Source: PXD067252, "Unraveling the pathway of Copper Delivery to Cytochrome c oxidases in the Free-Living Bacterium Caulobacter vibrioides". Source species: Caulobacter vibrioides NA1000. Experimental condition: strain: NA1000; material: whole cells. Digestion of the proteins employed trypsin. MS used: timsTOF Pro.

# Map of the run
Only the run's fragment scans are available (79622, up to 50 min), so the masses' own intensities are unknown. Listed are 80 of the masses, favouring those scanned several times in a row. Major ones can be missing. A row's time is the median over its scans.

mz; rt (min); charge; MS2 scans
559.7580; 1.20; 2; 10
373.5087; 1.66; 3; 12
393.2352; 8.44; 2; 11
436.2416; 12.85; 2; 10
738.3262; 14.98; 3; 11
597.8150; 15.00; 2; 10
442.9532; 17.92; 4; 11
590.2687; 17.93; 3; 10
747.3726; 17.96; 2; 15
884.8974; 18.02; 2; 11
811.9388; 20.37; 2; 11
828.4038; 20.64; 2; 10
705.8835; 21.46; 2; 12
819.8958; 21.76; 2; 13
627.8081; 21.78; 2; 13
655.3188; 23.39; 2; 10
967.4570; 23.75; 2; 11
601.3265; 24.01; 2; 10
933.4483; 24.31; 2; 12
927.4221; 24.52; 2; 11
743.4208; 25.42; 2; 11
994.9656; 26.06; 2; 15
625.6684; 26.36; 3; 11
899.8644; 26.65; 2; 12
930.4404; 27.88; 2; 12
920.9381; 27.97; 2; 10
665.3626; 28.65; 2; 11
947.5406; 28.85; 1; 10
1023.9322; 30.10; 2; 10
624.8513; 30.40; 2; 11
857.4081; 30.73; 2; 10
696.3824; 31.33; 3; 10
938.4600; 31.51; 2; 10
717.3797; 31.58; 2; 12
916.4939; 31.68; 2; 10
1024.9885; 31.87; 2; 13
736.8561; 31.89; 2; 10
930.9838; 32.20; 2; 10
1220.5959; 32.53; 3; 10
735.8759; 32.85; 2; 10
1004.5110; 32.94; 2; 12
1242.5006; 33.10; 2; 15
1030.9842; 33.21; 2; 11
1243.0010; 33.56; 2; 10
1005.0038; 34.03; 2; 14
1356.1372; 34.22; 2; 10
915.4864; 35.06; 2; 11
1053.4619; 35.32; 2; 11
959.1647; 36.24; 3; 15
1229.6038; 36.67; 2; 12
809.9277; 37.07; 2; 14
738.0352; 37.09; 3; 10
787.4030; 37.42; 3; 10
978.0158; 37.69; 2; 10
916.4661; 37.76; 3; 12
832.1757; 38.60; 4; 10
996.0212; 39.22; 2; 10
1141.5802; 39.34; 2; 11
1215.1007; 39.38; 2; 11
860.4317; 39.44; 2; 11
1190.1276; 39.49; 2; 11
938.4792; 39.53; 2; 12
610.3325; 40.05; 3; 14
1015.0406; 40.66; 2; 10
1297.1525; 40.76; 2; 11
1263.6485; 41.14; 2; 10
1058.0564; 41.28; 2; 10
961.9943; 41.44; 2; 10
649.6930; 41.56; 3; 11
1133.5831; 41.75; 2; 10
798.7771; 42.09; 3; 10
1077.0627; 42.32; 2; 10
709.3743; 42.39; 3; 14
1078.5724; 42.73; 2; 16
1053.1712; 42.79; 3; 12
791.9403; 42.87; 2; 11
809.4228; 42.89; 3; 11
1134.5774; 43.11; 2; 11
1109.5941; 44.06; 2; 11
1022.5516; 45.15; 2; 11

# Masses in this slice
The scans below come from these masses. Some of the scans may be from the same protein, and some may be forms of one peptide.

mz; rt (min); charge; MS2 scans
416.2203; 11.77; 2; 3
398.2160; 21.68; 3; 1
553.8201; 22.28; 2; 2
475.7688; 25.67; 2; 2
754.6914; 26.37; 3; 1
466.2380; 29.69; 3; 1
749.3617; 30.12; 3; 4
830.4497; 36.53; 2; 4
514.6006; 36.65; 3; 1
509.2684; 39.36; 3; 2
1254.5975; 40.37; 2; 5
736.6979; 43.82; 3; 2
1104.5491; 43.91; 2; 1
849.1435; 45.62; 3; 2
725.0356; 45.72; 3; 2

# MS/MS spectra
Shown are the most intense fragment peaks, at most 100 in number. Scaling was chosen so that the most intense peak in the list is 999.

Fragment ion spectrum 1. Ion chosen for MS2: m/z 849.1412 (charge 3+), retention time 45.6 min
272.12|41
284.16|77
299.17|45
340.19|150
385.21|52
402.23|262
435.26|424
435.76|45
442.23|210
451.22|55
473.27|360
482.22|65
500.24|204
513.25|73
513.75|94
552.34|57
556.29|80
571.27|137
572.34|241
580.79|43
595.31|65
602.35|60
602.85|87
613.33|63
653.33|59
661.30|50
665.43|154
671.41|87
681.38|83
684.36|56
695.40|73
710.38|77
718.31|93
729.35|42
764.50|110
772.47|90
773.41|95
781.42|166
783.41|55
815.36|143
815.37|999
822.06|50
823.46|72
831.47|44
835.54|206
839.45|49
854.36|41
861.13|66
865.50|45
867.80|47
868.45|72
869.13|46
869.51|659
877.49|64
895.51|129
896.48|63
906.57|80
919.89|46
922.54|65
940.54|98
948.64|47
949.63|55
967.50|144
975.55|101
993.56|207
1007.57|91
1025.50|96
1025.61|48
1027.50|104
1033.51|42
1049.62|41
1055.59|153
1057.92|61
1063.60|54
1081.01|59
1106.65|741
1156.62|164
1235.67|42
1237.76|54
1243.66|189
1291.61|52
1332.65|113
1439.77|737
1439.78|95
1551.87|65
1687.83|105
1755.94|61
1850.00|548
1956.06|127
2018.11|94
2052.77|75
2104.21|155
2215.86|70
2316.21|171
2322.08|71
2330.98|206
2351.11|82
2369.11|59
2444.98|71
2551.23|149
Ion assignments:
272.12 → AAE internal
284.16 → PVS internal
340.19 → EPI internal
385.21 → y4-NH3
402.23 → y4
435.26 → y9^2
442.23 → b5
473.27 → y5
500.24 → PVSTD internal
552.34 → PIEIV internal
571.27 → PVSTDA internal
572.34 → y6
613.33 → y13-H2O^2
665.43 → PIEIVL internal
671.41 → y7
772.47 → y8
781.42 → b8
869.51 → y9
922.54 → y10-H2O
940.54 → y10
975.55 → b10-H2O
993.56 → b10
1055.59 → y11
1106.65 → b11
1156.62 → y12
1243.66 → y13
1439.77 → y15
1755.94 → b18-H2O
1956.06 → b20-H2O
2104.21 → y21
Plausible peptides:
#1 AVAAEPIEIVLPVSTDAPTVVAPSAK (0.99)

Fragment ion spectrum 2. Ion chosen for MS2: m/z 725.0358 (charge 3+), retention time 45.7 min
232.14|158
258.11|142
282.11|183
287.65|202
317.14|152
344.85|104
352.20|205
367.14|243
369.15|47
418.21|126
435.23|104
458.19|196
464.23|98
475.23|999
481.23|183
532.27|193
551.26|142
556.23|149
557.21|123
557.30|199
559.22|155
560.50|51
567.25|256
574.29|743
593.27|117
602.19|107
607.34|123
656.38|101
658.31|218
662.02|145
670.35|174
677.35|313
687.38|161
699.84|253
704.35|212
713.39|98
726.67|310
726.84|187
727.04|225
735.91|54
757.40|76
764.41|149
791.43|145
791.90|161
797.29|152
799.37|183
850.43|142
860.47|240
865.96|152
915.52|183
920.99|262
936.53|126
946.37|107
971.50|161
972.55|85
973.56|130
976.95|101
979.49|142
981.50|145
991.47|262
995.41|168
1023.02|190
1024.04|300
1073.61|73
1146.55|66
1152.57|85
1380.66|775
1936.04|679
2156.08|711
Ion assignments:
232.14 → y2
287.65 → y6^2
317.14 → b3
418.21 → y4
475.23 → y5
556.23 → b5-H2O
557.21 → b5-NH3
574.29 → y6
670.35 → y7-NH3
687.38 → y7
699.84 → b12-NH3^2
735.91 → y14^2
791.43 → y15-H2O^2
791.90 → b14-NH3^2
972.55 → y10
979.49 → y18^2
991.47 → b19-NH3^2
1023.02 → y19^2
1073.61 → y11
Plausible peptides:
#1 QSTQEELFHTLTALVGEGGR (0.99)

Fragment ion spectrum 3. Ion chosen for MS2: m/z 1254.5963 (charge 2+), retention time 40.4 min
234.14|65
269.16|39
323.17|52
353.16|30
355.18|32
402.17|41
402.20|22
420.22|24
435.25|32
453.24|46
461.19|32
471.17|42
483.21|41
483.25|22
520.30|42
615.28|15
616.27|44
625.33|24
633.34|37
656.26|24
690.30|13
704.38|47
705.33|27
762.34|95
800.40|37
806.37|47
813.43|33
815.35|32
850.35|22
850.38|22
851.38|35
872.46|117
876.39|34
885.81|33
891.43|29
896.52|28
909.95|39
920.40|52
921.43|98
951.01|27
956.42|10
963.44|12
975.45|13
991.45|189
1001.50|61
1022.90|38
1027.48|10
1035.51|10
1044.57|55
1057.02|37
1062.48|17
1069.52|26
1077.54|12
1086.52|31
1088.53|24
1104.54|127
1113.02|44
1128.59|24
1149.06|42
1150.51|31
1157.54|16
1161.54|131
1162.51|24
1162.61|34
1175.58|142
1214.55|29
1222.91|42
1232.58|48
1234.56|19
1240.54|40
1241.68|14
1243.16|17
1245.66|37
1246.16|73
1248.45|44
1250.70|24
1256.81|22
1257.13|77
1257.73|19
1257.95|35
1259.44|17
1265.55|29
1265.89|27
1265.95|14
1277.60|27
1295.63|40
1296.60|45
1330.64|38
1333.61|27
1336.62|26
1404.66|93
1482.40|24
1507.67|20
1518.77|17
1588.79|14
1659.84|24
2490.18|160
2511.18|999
Ion assignments:
234.14 → y2
420.22 → y3
483.21 → b6-NH3
615.28 → b7
633.34 → y5
704.38 → y6
762.34 → b8
872.46 → y8
920.40 → b10
991.45 → b11
1001.50 → y9
1086.52 → b12-H2O
1104.54 → b12
1157.54 → b13-H2O
1161.54 → y10
1175.58 → b13
1214.55 → y11-H2O
1232.58 → y11
1330.64 → b15-NH3
1333.61 → y12
1404.66 → y13
1507.67 → b16
1588.79 → y15
1659.84 → y16
Plausible peptides:
#1 GGVASQDFSAAIATAC[Carbamidomethyl]EPAANVWSK (0.99)

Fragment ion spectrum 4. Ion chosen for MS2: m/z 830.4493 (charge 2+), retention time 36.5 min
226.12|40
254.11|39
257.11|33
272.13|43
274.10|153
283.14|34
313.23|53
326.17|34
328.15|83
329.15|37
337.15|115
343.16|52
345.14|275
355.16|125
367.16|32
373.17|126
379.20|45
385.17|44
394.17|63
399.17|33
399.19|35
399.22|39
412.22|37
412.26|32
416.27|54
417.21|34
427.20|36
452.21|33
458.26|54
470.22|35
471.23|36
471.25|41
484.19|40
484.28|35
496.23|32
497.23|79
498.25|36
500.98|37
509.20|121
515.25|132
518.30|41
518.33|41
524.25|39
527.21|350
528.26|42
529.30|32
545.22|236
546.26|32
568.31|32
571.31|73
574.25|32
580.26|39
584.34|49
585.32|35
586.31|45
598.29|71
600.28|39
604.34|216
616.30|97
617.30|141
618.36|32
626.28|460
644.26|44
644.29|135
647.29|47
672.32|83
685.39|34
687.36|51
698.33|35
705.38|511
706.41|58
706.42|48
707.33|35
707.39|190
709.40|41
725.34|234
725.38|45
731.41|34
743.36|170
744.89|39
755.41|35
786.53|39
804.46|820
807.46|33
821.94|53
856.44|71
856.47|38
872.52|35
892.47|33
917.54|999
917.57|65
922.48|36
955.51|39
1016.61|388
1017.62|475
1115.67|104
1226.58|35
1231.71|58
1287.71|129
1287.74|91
Ion assignments:
254.11 → b3-H2O
272.13 → b3
274.10 → TGD internal
345.14 → ATGD internal
355.16 → b4-H2O
373.17 → b4
527.21 → b6-H2O
545.22 → b6
604.34 → y6
616.30 → a7
626.28 → b7-H2O
644.29 → b7
705.38 → y7
725.34 → b8-H2O
743.36 → b8
804.46 → y8
821.94 → precursor-NH3^2
856.44 → b9
917.54 → y9
955.51 → b10
1016.61 → y10
1017.62 → y10 iso1
1115.67 → y11
1287.74 → y13
Plausible peptides:
#1 EAATGDVVLVTSTGIAR (0.99)

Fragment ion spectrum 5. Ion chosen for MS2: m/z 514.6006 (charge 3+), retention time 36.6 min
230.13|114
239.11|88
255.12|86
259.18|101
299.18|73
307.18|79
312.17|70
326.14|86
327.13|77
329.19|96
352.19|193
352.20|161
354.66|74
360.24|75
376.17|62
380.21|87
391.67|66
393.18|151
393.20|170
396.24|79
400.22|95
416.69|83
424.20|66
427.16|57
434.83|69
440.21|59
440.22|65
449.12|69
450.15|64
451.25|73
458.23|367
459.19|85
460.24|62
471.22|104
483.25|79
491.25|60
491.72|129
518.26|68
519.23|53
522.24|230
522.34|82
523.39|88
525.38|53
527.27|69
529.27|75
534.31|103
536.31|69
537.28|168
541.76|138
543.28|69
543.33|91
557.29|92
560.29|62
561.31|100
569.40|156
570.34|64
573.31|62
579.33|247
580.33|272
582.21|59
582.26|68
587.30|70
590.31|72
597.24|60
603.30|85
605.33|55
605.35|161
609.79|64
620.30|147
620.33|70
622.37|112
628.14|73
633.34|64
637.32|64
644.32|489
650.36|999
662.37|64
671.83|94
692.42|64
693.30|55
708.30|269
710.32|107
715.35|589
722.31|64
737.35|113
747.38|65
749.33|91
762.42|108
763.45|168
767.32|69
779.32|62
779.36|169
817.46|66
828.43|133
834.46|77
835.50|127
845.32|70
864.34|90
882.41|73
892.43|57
Ion assignments:
329.19 → y3-CH4SO
352.20 → b3
354.66 → y5^2
376.17 → y3-NH3
393.20 → y3
522.24 → y4
561.31 → b5-H2O
579.33 → b5
587.30 → y10-NH3^2
622.37 → a6
633.34 → b6-NH3
644.32 → y5-CH4SO
650.36 → b6
708.30 → y5
715.35 → y6-CH4SO
763.45 → b7
779.36 → y6
817.46 → b8-NH3
828.43 → y7-CH4SO
892.43 → y7
Plausible peptides:
#1 THLLNALAWEAM[Oxidation]R (0.99)

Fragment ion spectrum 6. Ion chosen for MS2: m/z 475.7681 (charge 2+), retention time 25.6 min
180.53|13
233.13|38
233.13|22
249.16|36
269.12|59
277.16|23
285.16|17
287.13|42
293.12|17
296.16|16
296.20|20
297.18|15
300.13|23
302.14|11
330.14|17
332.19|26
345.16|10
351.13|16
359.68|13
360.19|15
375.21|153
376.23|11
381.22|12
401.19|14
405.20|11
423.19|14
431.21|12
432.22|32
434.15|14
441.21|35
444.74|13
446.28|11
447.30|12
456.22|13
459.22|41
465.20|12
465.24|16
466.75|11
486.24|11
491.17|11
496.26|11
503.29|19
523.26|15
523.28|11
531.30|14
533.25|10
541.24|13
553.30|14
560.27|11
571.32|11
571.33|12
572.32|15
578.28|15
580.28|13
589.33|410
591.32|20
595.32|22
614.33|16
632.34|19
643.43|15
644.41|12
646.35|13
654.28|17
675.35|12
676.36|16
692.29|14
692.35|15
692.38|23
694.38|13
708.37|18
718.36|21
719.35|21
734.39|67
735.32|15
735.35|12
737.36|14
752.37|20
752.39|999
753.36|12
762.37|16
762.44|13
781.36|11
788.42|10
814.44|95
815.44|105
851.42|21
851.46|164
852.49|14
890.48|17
Ion assignments:
249.16 → YL-CO internal
277.16 → YL internal
287.13 → y2-NH3
302.14 → TAE internal
375.21 → y3
459.22 → y4-NH3
571.32 → y5-H2O
589.33 → y5
734.39 → y6-H2O
752.39 → y6
851.46 → y7
Plausible peptides:
#1 VVYLTAER (0.99)

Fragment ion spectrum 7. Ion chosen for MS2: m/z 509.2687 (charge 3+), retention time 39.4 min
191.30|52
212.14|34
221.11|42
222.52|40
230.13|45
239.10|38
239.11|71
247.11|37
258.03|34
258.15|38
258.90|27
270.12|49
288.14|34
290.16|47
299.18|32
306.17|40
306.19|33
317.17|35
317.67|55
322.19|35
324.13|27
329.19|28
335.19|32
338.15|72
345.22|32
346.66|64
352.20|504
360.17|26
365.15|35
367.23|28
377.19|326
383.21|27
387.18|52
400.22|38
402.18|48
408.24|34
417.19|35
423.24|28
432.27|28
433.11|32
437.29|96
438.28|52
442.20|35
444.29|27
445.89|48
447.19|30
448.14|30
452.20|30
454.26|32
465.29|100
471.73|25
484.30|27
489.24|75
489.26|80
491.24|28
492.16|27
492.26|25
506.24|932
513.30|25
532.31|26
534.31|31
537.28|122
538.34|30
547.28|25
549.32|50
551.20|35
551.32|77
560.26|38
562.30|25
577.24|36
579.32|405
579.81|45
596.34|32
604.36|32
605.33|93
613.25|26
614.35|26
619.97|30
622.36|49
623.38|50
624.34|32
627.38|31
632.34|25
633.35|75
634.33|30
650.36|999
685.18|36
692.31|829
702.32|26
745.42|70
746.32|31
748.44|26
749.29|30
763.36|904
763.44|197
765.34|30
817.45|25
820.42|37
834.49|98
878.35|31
Against scan 5, the neutral mass is about 16.00 Da lighter. The peaks in common include that scan's b3, b5, b6 and b7. Moved by the same mass, divided by the ion's charge: scan 5's y3 to 377.19, y4 to 506.24, y5 to 692.31, y5^2 to 346.66, y6 to 763.36.
Ion assignments:
221.11 → b2-H2O
239.11 → b2
290.16 → b5^2
317.17 → b6-NH3^2
338.15 → y5-NH3^2
346.66 → y5^2
352.20 → b3
360.17 → y3-NH3
377.19 → y3
437.29 → a4
465.29 → b4
506.24 → y4
562.30 → b5-NH3
579.32 → b5
622.36 → a6
650.36 → b6
692.31 → y5
745.42 → b7-H2O
746.32 → y6-NH3
763.36 → y6
763.44 → b7
817.45 → b8-NH3
834.49 → b8
Plausible peptides:
#1 THLLNALAWEAMR (0.99)

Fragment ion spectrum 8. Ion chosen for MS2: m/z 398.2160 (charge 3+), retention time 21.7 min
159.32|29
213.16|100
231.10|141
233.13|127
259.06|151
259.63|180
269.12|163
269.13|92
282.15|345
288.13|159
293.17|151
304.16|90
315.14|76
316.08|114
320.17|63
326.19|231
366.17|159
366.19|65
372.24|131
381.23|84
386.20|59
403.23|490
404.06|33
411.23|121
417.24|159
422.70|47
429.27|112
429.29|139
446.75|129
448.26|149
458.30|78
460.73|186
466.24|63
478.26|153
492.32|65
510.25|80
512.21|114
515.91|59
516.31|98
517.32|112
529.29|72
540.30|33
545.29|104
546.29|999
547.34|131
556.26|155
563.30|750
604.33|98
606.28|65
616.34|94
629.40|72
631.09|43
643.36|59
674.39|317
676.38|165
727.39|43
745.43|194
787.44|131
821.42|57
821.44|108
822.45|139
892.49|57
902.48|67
Ion assignments:
411.23 → y6^2
417.24 → y3
446.75 → y7^2
546.29 → y4
674.39 → y5
821.44 → y6
892.49 → y7
Plausible peptides:
#1 QTAAFKEELR (0.99)
Likely interfering peptide: RYKDILVER (3+, m/z 397.90): y2 304.16, b2 320.17, y4 516.31, b4 563.30, y5 629.40, b5 676.38

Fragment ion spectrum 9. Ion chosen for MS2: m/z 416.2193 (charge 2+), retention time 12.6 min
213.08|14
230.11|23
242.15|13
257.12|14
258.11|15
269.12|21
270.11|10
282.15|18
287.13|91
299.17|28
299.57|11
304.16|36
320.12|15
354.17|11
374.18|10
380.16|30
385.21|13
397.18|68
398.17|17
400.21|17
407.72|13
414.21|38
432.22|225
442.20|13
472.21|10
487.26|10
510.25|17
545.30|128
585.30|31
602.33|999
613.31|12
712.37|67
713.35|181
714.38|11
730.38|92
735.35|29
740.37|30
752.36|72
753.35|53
Ion assignments:
213.08 → b2-NH3
230.11 → b2
242.15 → LQ internal
258.11 → QE internal
269.12 → b3-H2O
270.11 → b3-NH3
287.13 → b3
299.17 → QGL internal
304.16 → y2
400.21 → b4
414.21 → y3-H2O
432.22 → y3
545.30 → y4
585.30 → y5-NH3
602.33 → y5
712.37 → y6-H2O
713.35 → y6-NH3
730.38 → y6
Plausible peptides:
#1 TQGLQER (0.99)

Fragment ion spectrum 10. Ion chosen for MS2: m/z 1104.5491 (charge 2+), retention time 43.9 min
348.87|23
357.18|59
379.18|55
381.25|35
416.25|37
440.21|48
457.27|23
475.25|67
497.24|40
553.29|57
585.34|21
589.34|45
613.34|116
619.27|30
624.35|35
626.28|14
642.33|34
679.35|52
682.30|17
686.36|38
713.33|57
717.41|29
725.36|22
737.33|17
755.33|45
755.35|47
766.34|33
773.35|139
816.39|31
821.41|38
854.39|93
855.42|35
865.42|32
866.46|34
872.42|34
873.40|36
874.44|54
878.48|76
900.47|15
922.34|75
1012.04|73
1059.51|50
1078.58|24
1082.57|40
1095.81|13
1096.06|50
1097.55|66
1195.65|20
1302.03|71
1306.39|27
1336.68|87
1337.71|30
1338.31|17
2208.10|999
Ion assignments:
416.25 → y4
624.35 → y6
626.28 → b5
755.35 → b6-H2O
773.35 → b6
854.39 → b7-H2O
872.42 → b7
900.47 → y8
1336.68 → y13
Plausible peptides:
#1 FTFETFVPGPANEFAHAVAR (0.90)

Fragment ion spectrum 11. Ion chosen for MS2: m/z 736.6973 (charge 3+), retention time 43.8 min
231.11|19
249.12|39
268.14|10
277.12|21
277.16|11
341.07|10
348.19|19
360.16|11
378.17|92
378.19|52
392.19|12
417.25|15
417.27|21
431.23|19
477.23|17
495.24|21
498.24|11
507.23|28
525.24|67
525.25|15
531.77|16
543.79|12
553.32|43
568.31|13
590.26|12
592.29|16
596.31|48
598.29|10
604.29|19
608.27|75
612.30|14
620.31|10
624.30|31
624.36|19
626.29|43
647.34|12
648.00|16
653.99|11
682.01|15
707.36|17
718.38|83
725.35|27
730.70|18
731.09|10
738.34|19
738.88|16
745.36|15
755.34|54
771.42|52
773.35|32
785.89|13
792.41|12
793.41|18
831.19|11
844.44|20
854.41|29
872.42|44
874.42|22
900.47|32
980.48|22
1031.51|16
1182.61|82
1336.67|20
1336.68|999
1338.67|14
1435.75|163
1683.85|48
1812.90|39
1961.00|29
Same neutral mass as scan 10, in a different charge state and at about the same time. The peaks in common include that scan's b5, b6, b7, y6, y8 and y13.
Ion assignments:
231.11 → b2-H2O
249.12 → b2
277.12 → FE internal
277.16 → y5^2
348.19 → TFV internal
378.19 → b3-H2O
477.23 → ETFV internal
507.23 → b4-H2O
525.24 → b4
553.32 → y5
598.29 → a5
608.27 → b5-H2O
620.31 → y12^2
624.36 → y6
626.29 → b5
653.99 → y18^3
718.38 → y14^2
730.70 → precursor-H2O^3
755.34 → b6-H2O
771.42 → y7
773.35 → b6
854.41 → b7-H2O
872.42 → b7
900.47 → y8
980.48 → y18^2
1182.61 → y11
1336.68 → y13
1435.75 → y14
1683.85 → y16
1812.90 → y17
Plausible peptides:
#1 FTFETFVPGPANEFAHAVAR (0.99)

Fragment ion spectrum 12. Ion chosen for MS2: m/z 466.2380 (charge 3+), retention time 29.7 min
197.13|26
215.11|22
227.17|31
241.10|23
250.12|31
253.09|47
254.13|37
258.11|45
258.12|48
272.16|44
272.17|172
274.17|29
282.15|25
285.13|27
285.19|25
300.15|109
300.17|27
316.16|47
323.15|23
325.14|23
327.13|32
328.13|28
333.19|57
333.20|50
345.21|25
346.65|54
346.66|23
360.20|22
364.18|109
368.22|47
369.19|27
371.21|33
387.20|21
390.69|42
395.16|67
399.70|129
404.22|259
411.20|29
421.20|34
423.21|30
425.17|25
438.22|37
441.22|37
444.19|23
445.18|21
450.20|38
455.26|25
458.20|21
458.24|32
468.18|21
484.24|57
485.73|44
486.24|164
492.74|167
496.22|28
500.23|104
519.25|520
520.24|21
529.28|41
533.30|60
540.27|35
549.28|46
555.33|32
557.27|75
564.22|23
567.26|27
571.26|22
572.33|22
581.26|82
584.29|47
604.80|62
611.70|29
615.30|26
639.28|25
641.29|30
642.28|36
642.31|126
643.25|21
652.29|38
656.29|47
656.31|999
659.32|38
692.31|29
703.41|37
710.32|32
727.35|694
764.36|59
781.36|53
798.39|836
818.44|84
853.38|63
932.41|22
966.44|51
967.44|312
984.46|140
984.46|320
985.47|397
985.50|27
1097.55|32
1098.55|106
Ion assignments:
215.11 → y2-NH3
253.09 → HD internal
258.12 → WA internal
272.16 → a3
300.15 → b3
316.16 → y3-NH3
333.19 → y3
364.18 → y7^2
371.21 → LWA internal
387.20 → y4-NH3
390.69 → y8-H2O^2
395.16 → AAHD internal
399.70 → y8^2
404.22 → y4
486.24 → GELW internal
492.74 → y9^2
519.25 → y5
540.27 → y10-H2O^2
549.28 → y10^2
604.80 → y11-H2O^2
639.28 → y6-NH3
642.31 → y12^2
656.31 → y6
710.32 → y7-NH3
727.35 → y7
781.36 → y8-NH3
798.39 → y8
966.44 → y9-H2O
967.44 → y9-NH3
984.46 → y9
985.47 → y9 iso1
1097.55 → y10
Plausible peptides:
#1 IGELWAAHDATGR (0.99)

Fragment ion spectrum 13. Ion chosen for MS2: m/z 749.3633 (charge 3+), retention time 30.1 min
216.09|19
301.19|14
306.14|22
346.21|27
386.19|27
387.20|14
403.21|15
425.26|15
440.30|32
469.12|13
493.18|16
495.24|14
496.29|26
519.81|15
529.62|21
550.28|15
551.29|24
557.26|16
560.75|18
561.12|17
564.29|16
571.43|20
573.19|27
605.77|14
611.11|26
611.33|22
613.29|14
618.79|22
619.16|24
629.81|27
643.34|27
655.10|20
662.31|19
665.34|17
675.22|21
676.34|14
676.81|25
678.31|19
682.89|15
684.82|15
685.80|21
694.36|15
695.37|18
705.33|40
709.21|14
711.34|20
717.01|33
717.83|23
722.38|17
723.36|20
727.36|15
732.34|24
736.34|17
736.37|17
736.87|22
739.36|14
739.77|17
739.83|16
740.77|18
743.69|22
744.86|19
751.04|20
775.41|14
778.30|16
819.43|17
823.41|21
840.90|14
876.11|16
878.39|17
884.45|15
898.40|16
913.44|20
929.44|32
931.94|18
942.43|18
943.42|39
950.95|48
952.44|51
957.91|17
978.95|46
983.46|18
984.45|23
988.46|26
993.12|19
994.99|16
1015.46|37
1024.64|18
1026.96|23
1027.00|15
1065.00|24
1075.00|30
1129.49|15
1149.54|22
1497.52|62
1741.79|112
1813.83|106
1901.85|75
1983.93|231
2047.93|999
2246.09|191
Ion assignments:
346.21 → b3
425.26 → y3
564.29 → b11^2
611.33 → y5
629.81 → b12^2
736.34 → y13^2
743.69 → precursor-NH3^3
744.86 → b14^2
775.41 → b7
823.41 → y7-CH4SO
898.40 → y16-H2O^2
942.43 → y17-NH3^2
950.95 → y17^2
988.46 → y8
1015.46 → y18-H2O^2
1065.00 → y19-H2O^2
1813.83 → y16
1983.93 → y18-CH4SO
2047.93 → y18
2246.09 → precursor
Plausible peptides:
#1 VVFSADRPPSAMTEM[Oxidation]DAHLR (0.90)

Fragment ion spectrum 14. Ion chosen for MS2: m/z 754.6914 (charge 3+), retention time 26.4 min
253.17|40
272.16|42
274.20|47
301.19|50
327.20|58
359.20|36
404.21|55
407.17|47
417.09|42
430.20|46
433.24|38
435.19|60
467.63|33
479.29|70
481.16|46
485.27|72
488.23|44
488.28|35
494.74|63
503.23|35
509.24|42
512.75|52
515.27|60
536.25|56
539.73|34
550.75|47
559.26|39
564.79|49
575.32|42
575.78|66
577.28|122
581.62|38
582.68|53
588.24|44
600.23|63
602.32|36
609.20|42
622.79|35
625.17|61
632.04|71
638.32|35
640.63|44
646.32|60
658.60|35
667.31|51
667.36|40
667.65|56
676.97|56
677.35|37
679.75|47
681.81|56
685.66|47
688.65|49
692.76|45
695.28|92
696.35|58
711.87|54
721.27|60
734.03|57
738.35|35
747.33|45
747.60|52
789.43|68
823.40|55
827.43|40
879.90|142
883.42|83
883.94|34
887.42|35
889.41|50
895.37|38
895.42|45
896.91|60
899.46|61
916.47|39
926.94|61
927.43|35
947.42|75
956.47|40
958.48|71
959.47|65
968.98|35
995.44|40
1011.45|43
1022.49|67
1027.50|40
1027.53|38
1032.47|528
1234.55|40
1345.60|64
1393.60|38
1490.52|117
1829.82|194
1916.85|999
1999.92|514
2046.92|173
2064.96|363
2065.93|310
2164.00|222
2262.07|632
Ion assignments:
430.20 → SADR internal
433.24 → b4
435.19 → y7-H2O^2
485.27 → b9^2
494.74 → y8^2
688.65 → y18^3
823.40 → y7-CH4SO
879.90 → y15^2
887.42 → y7
1032.47 → y18^2
1829.82 → y16
1916.85 → y17
1999.92 → y18-CH4SO
2046.92 → y18-NH3
2262.07 → precursor
Plausible peptides:
#1 VVFSADRPPSAM[Oxidation]TEM[Oxidation]DAHLR (0.90)

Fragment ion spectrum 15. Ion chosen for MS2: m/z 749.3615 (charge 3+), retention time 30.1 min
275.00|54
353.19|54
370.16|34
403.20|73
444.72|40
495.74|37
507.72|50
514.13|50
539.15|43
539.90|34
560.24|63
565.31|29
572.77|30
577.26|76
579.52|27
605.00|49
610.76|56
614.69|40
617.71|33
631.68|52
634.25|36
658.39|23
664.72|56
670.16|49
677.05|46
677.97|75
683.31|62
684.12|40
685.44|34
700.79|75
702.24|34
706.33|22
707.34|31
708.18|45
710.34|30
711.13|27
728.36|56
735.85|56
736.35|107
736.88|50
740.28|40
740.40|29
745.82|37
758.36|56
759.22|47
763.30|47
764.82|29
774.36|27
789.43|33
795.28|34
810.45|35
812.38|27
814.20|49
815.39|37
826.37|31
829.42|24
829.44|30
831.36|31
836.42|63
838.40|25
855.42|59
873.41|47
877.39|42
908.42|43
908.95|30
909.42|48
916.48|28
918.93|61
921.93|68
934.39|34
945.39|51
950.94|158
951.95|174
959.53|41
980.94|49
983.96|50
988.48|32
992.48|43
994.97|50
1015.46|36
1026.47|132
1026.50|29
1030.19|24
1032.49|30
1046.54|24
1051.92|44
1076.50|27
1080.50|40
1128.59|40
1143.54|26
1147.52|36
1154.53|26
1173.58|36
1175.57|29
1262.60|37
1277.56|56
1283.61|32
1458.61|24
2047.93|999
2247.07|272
Ion assignments:
735.85 → b14-H2O^2
758.36 → y6
918.93 → y17-CH4SO^2
950.94 → y17^2
1015.46 → y18-H2O^2
1277.56 → y11
2047.93 → y18
Plausible peptides:
#1 VVFSADRPPSAMTEM[Oxidation]DAHLR (0.85)

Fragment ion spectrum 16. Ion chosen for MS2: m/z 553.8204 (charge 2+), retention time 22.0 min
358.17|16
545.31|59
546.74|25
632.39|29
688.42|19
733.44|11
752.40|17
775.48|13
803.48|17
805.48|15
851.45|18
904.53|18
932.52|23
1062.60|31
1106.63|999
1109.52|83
Ion assignments:
358.17 → y3-NH3
545.31 → precursor-NH3^2
752.40 → y6
803.48 → b7
851.45 → y7
904.53 → a8
932.52 → b8
1106.63 → precursor
Plausible peptides:
#1 RVVYLTAER (0.90)

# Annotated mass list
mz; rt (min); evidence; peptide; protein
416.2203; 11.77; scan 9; TQGLQER; dnaA
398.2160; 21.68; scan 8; QTAAFKEELR; dnaA
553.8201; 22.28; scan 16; RVVYLTAER; dnaA
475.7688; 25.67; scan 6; VVYLTAER; dnaA
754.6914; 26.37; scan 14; VVFSADRPPSAM[Oxidation]TEM[Oxidation]DAHLR; dnaA
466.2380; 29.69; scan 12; IGELWAAHDATGR; dnaA
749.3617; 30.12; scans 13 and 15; VVFSADRPPSAMTEM[Oxidation]DAHLR; dnaA
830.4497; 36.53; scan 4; EAATGDVVLVTSTGIAR; dnaA
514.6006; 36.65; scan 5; THLLNALAWEAM[Oxidation]R; dnaA
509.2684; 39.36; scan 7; THLLNALAWEAMR; dnaA
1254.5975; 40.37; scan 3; GGVASQDFSAAIATAC[Carbamidomethyl]EPAANVWSK; dnaA
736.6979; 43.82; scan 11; FTFETFVPGPANEFAHAVAR; dnaA
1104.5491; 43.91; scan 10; FTFETFVPGPANEFAHAVAR; dnaA
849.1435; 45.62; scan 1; AVAAEPIEIVLPVSTDAPTVVAPSAK; dnaA
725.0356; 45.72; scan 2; QSTQEELFHTLTALVGEGGR; dnaA

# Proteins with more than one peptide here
- Scans 1, 2, 3, 4, 5, 6, 7, 8, 9, 10, 11, 12, 13, 14, 15 and 16: 12 peptides of Chromosomal replication initiator protein DnaA (dnaA, B8GWW5). These scans cover residues 5-29, 54-70, 81-93, 117-142, 146-172, 196-208, 214-222, 235-244 and 261-300 of its 490 residues.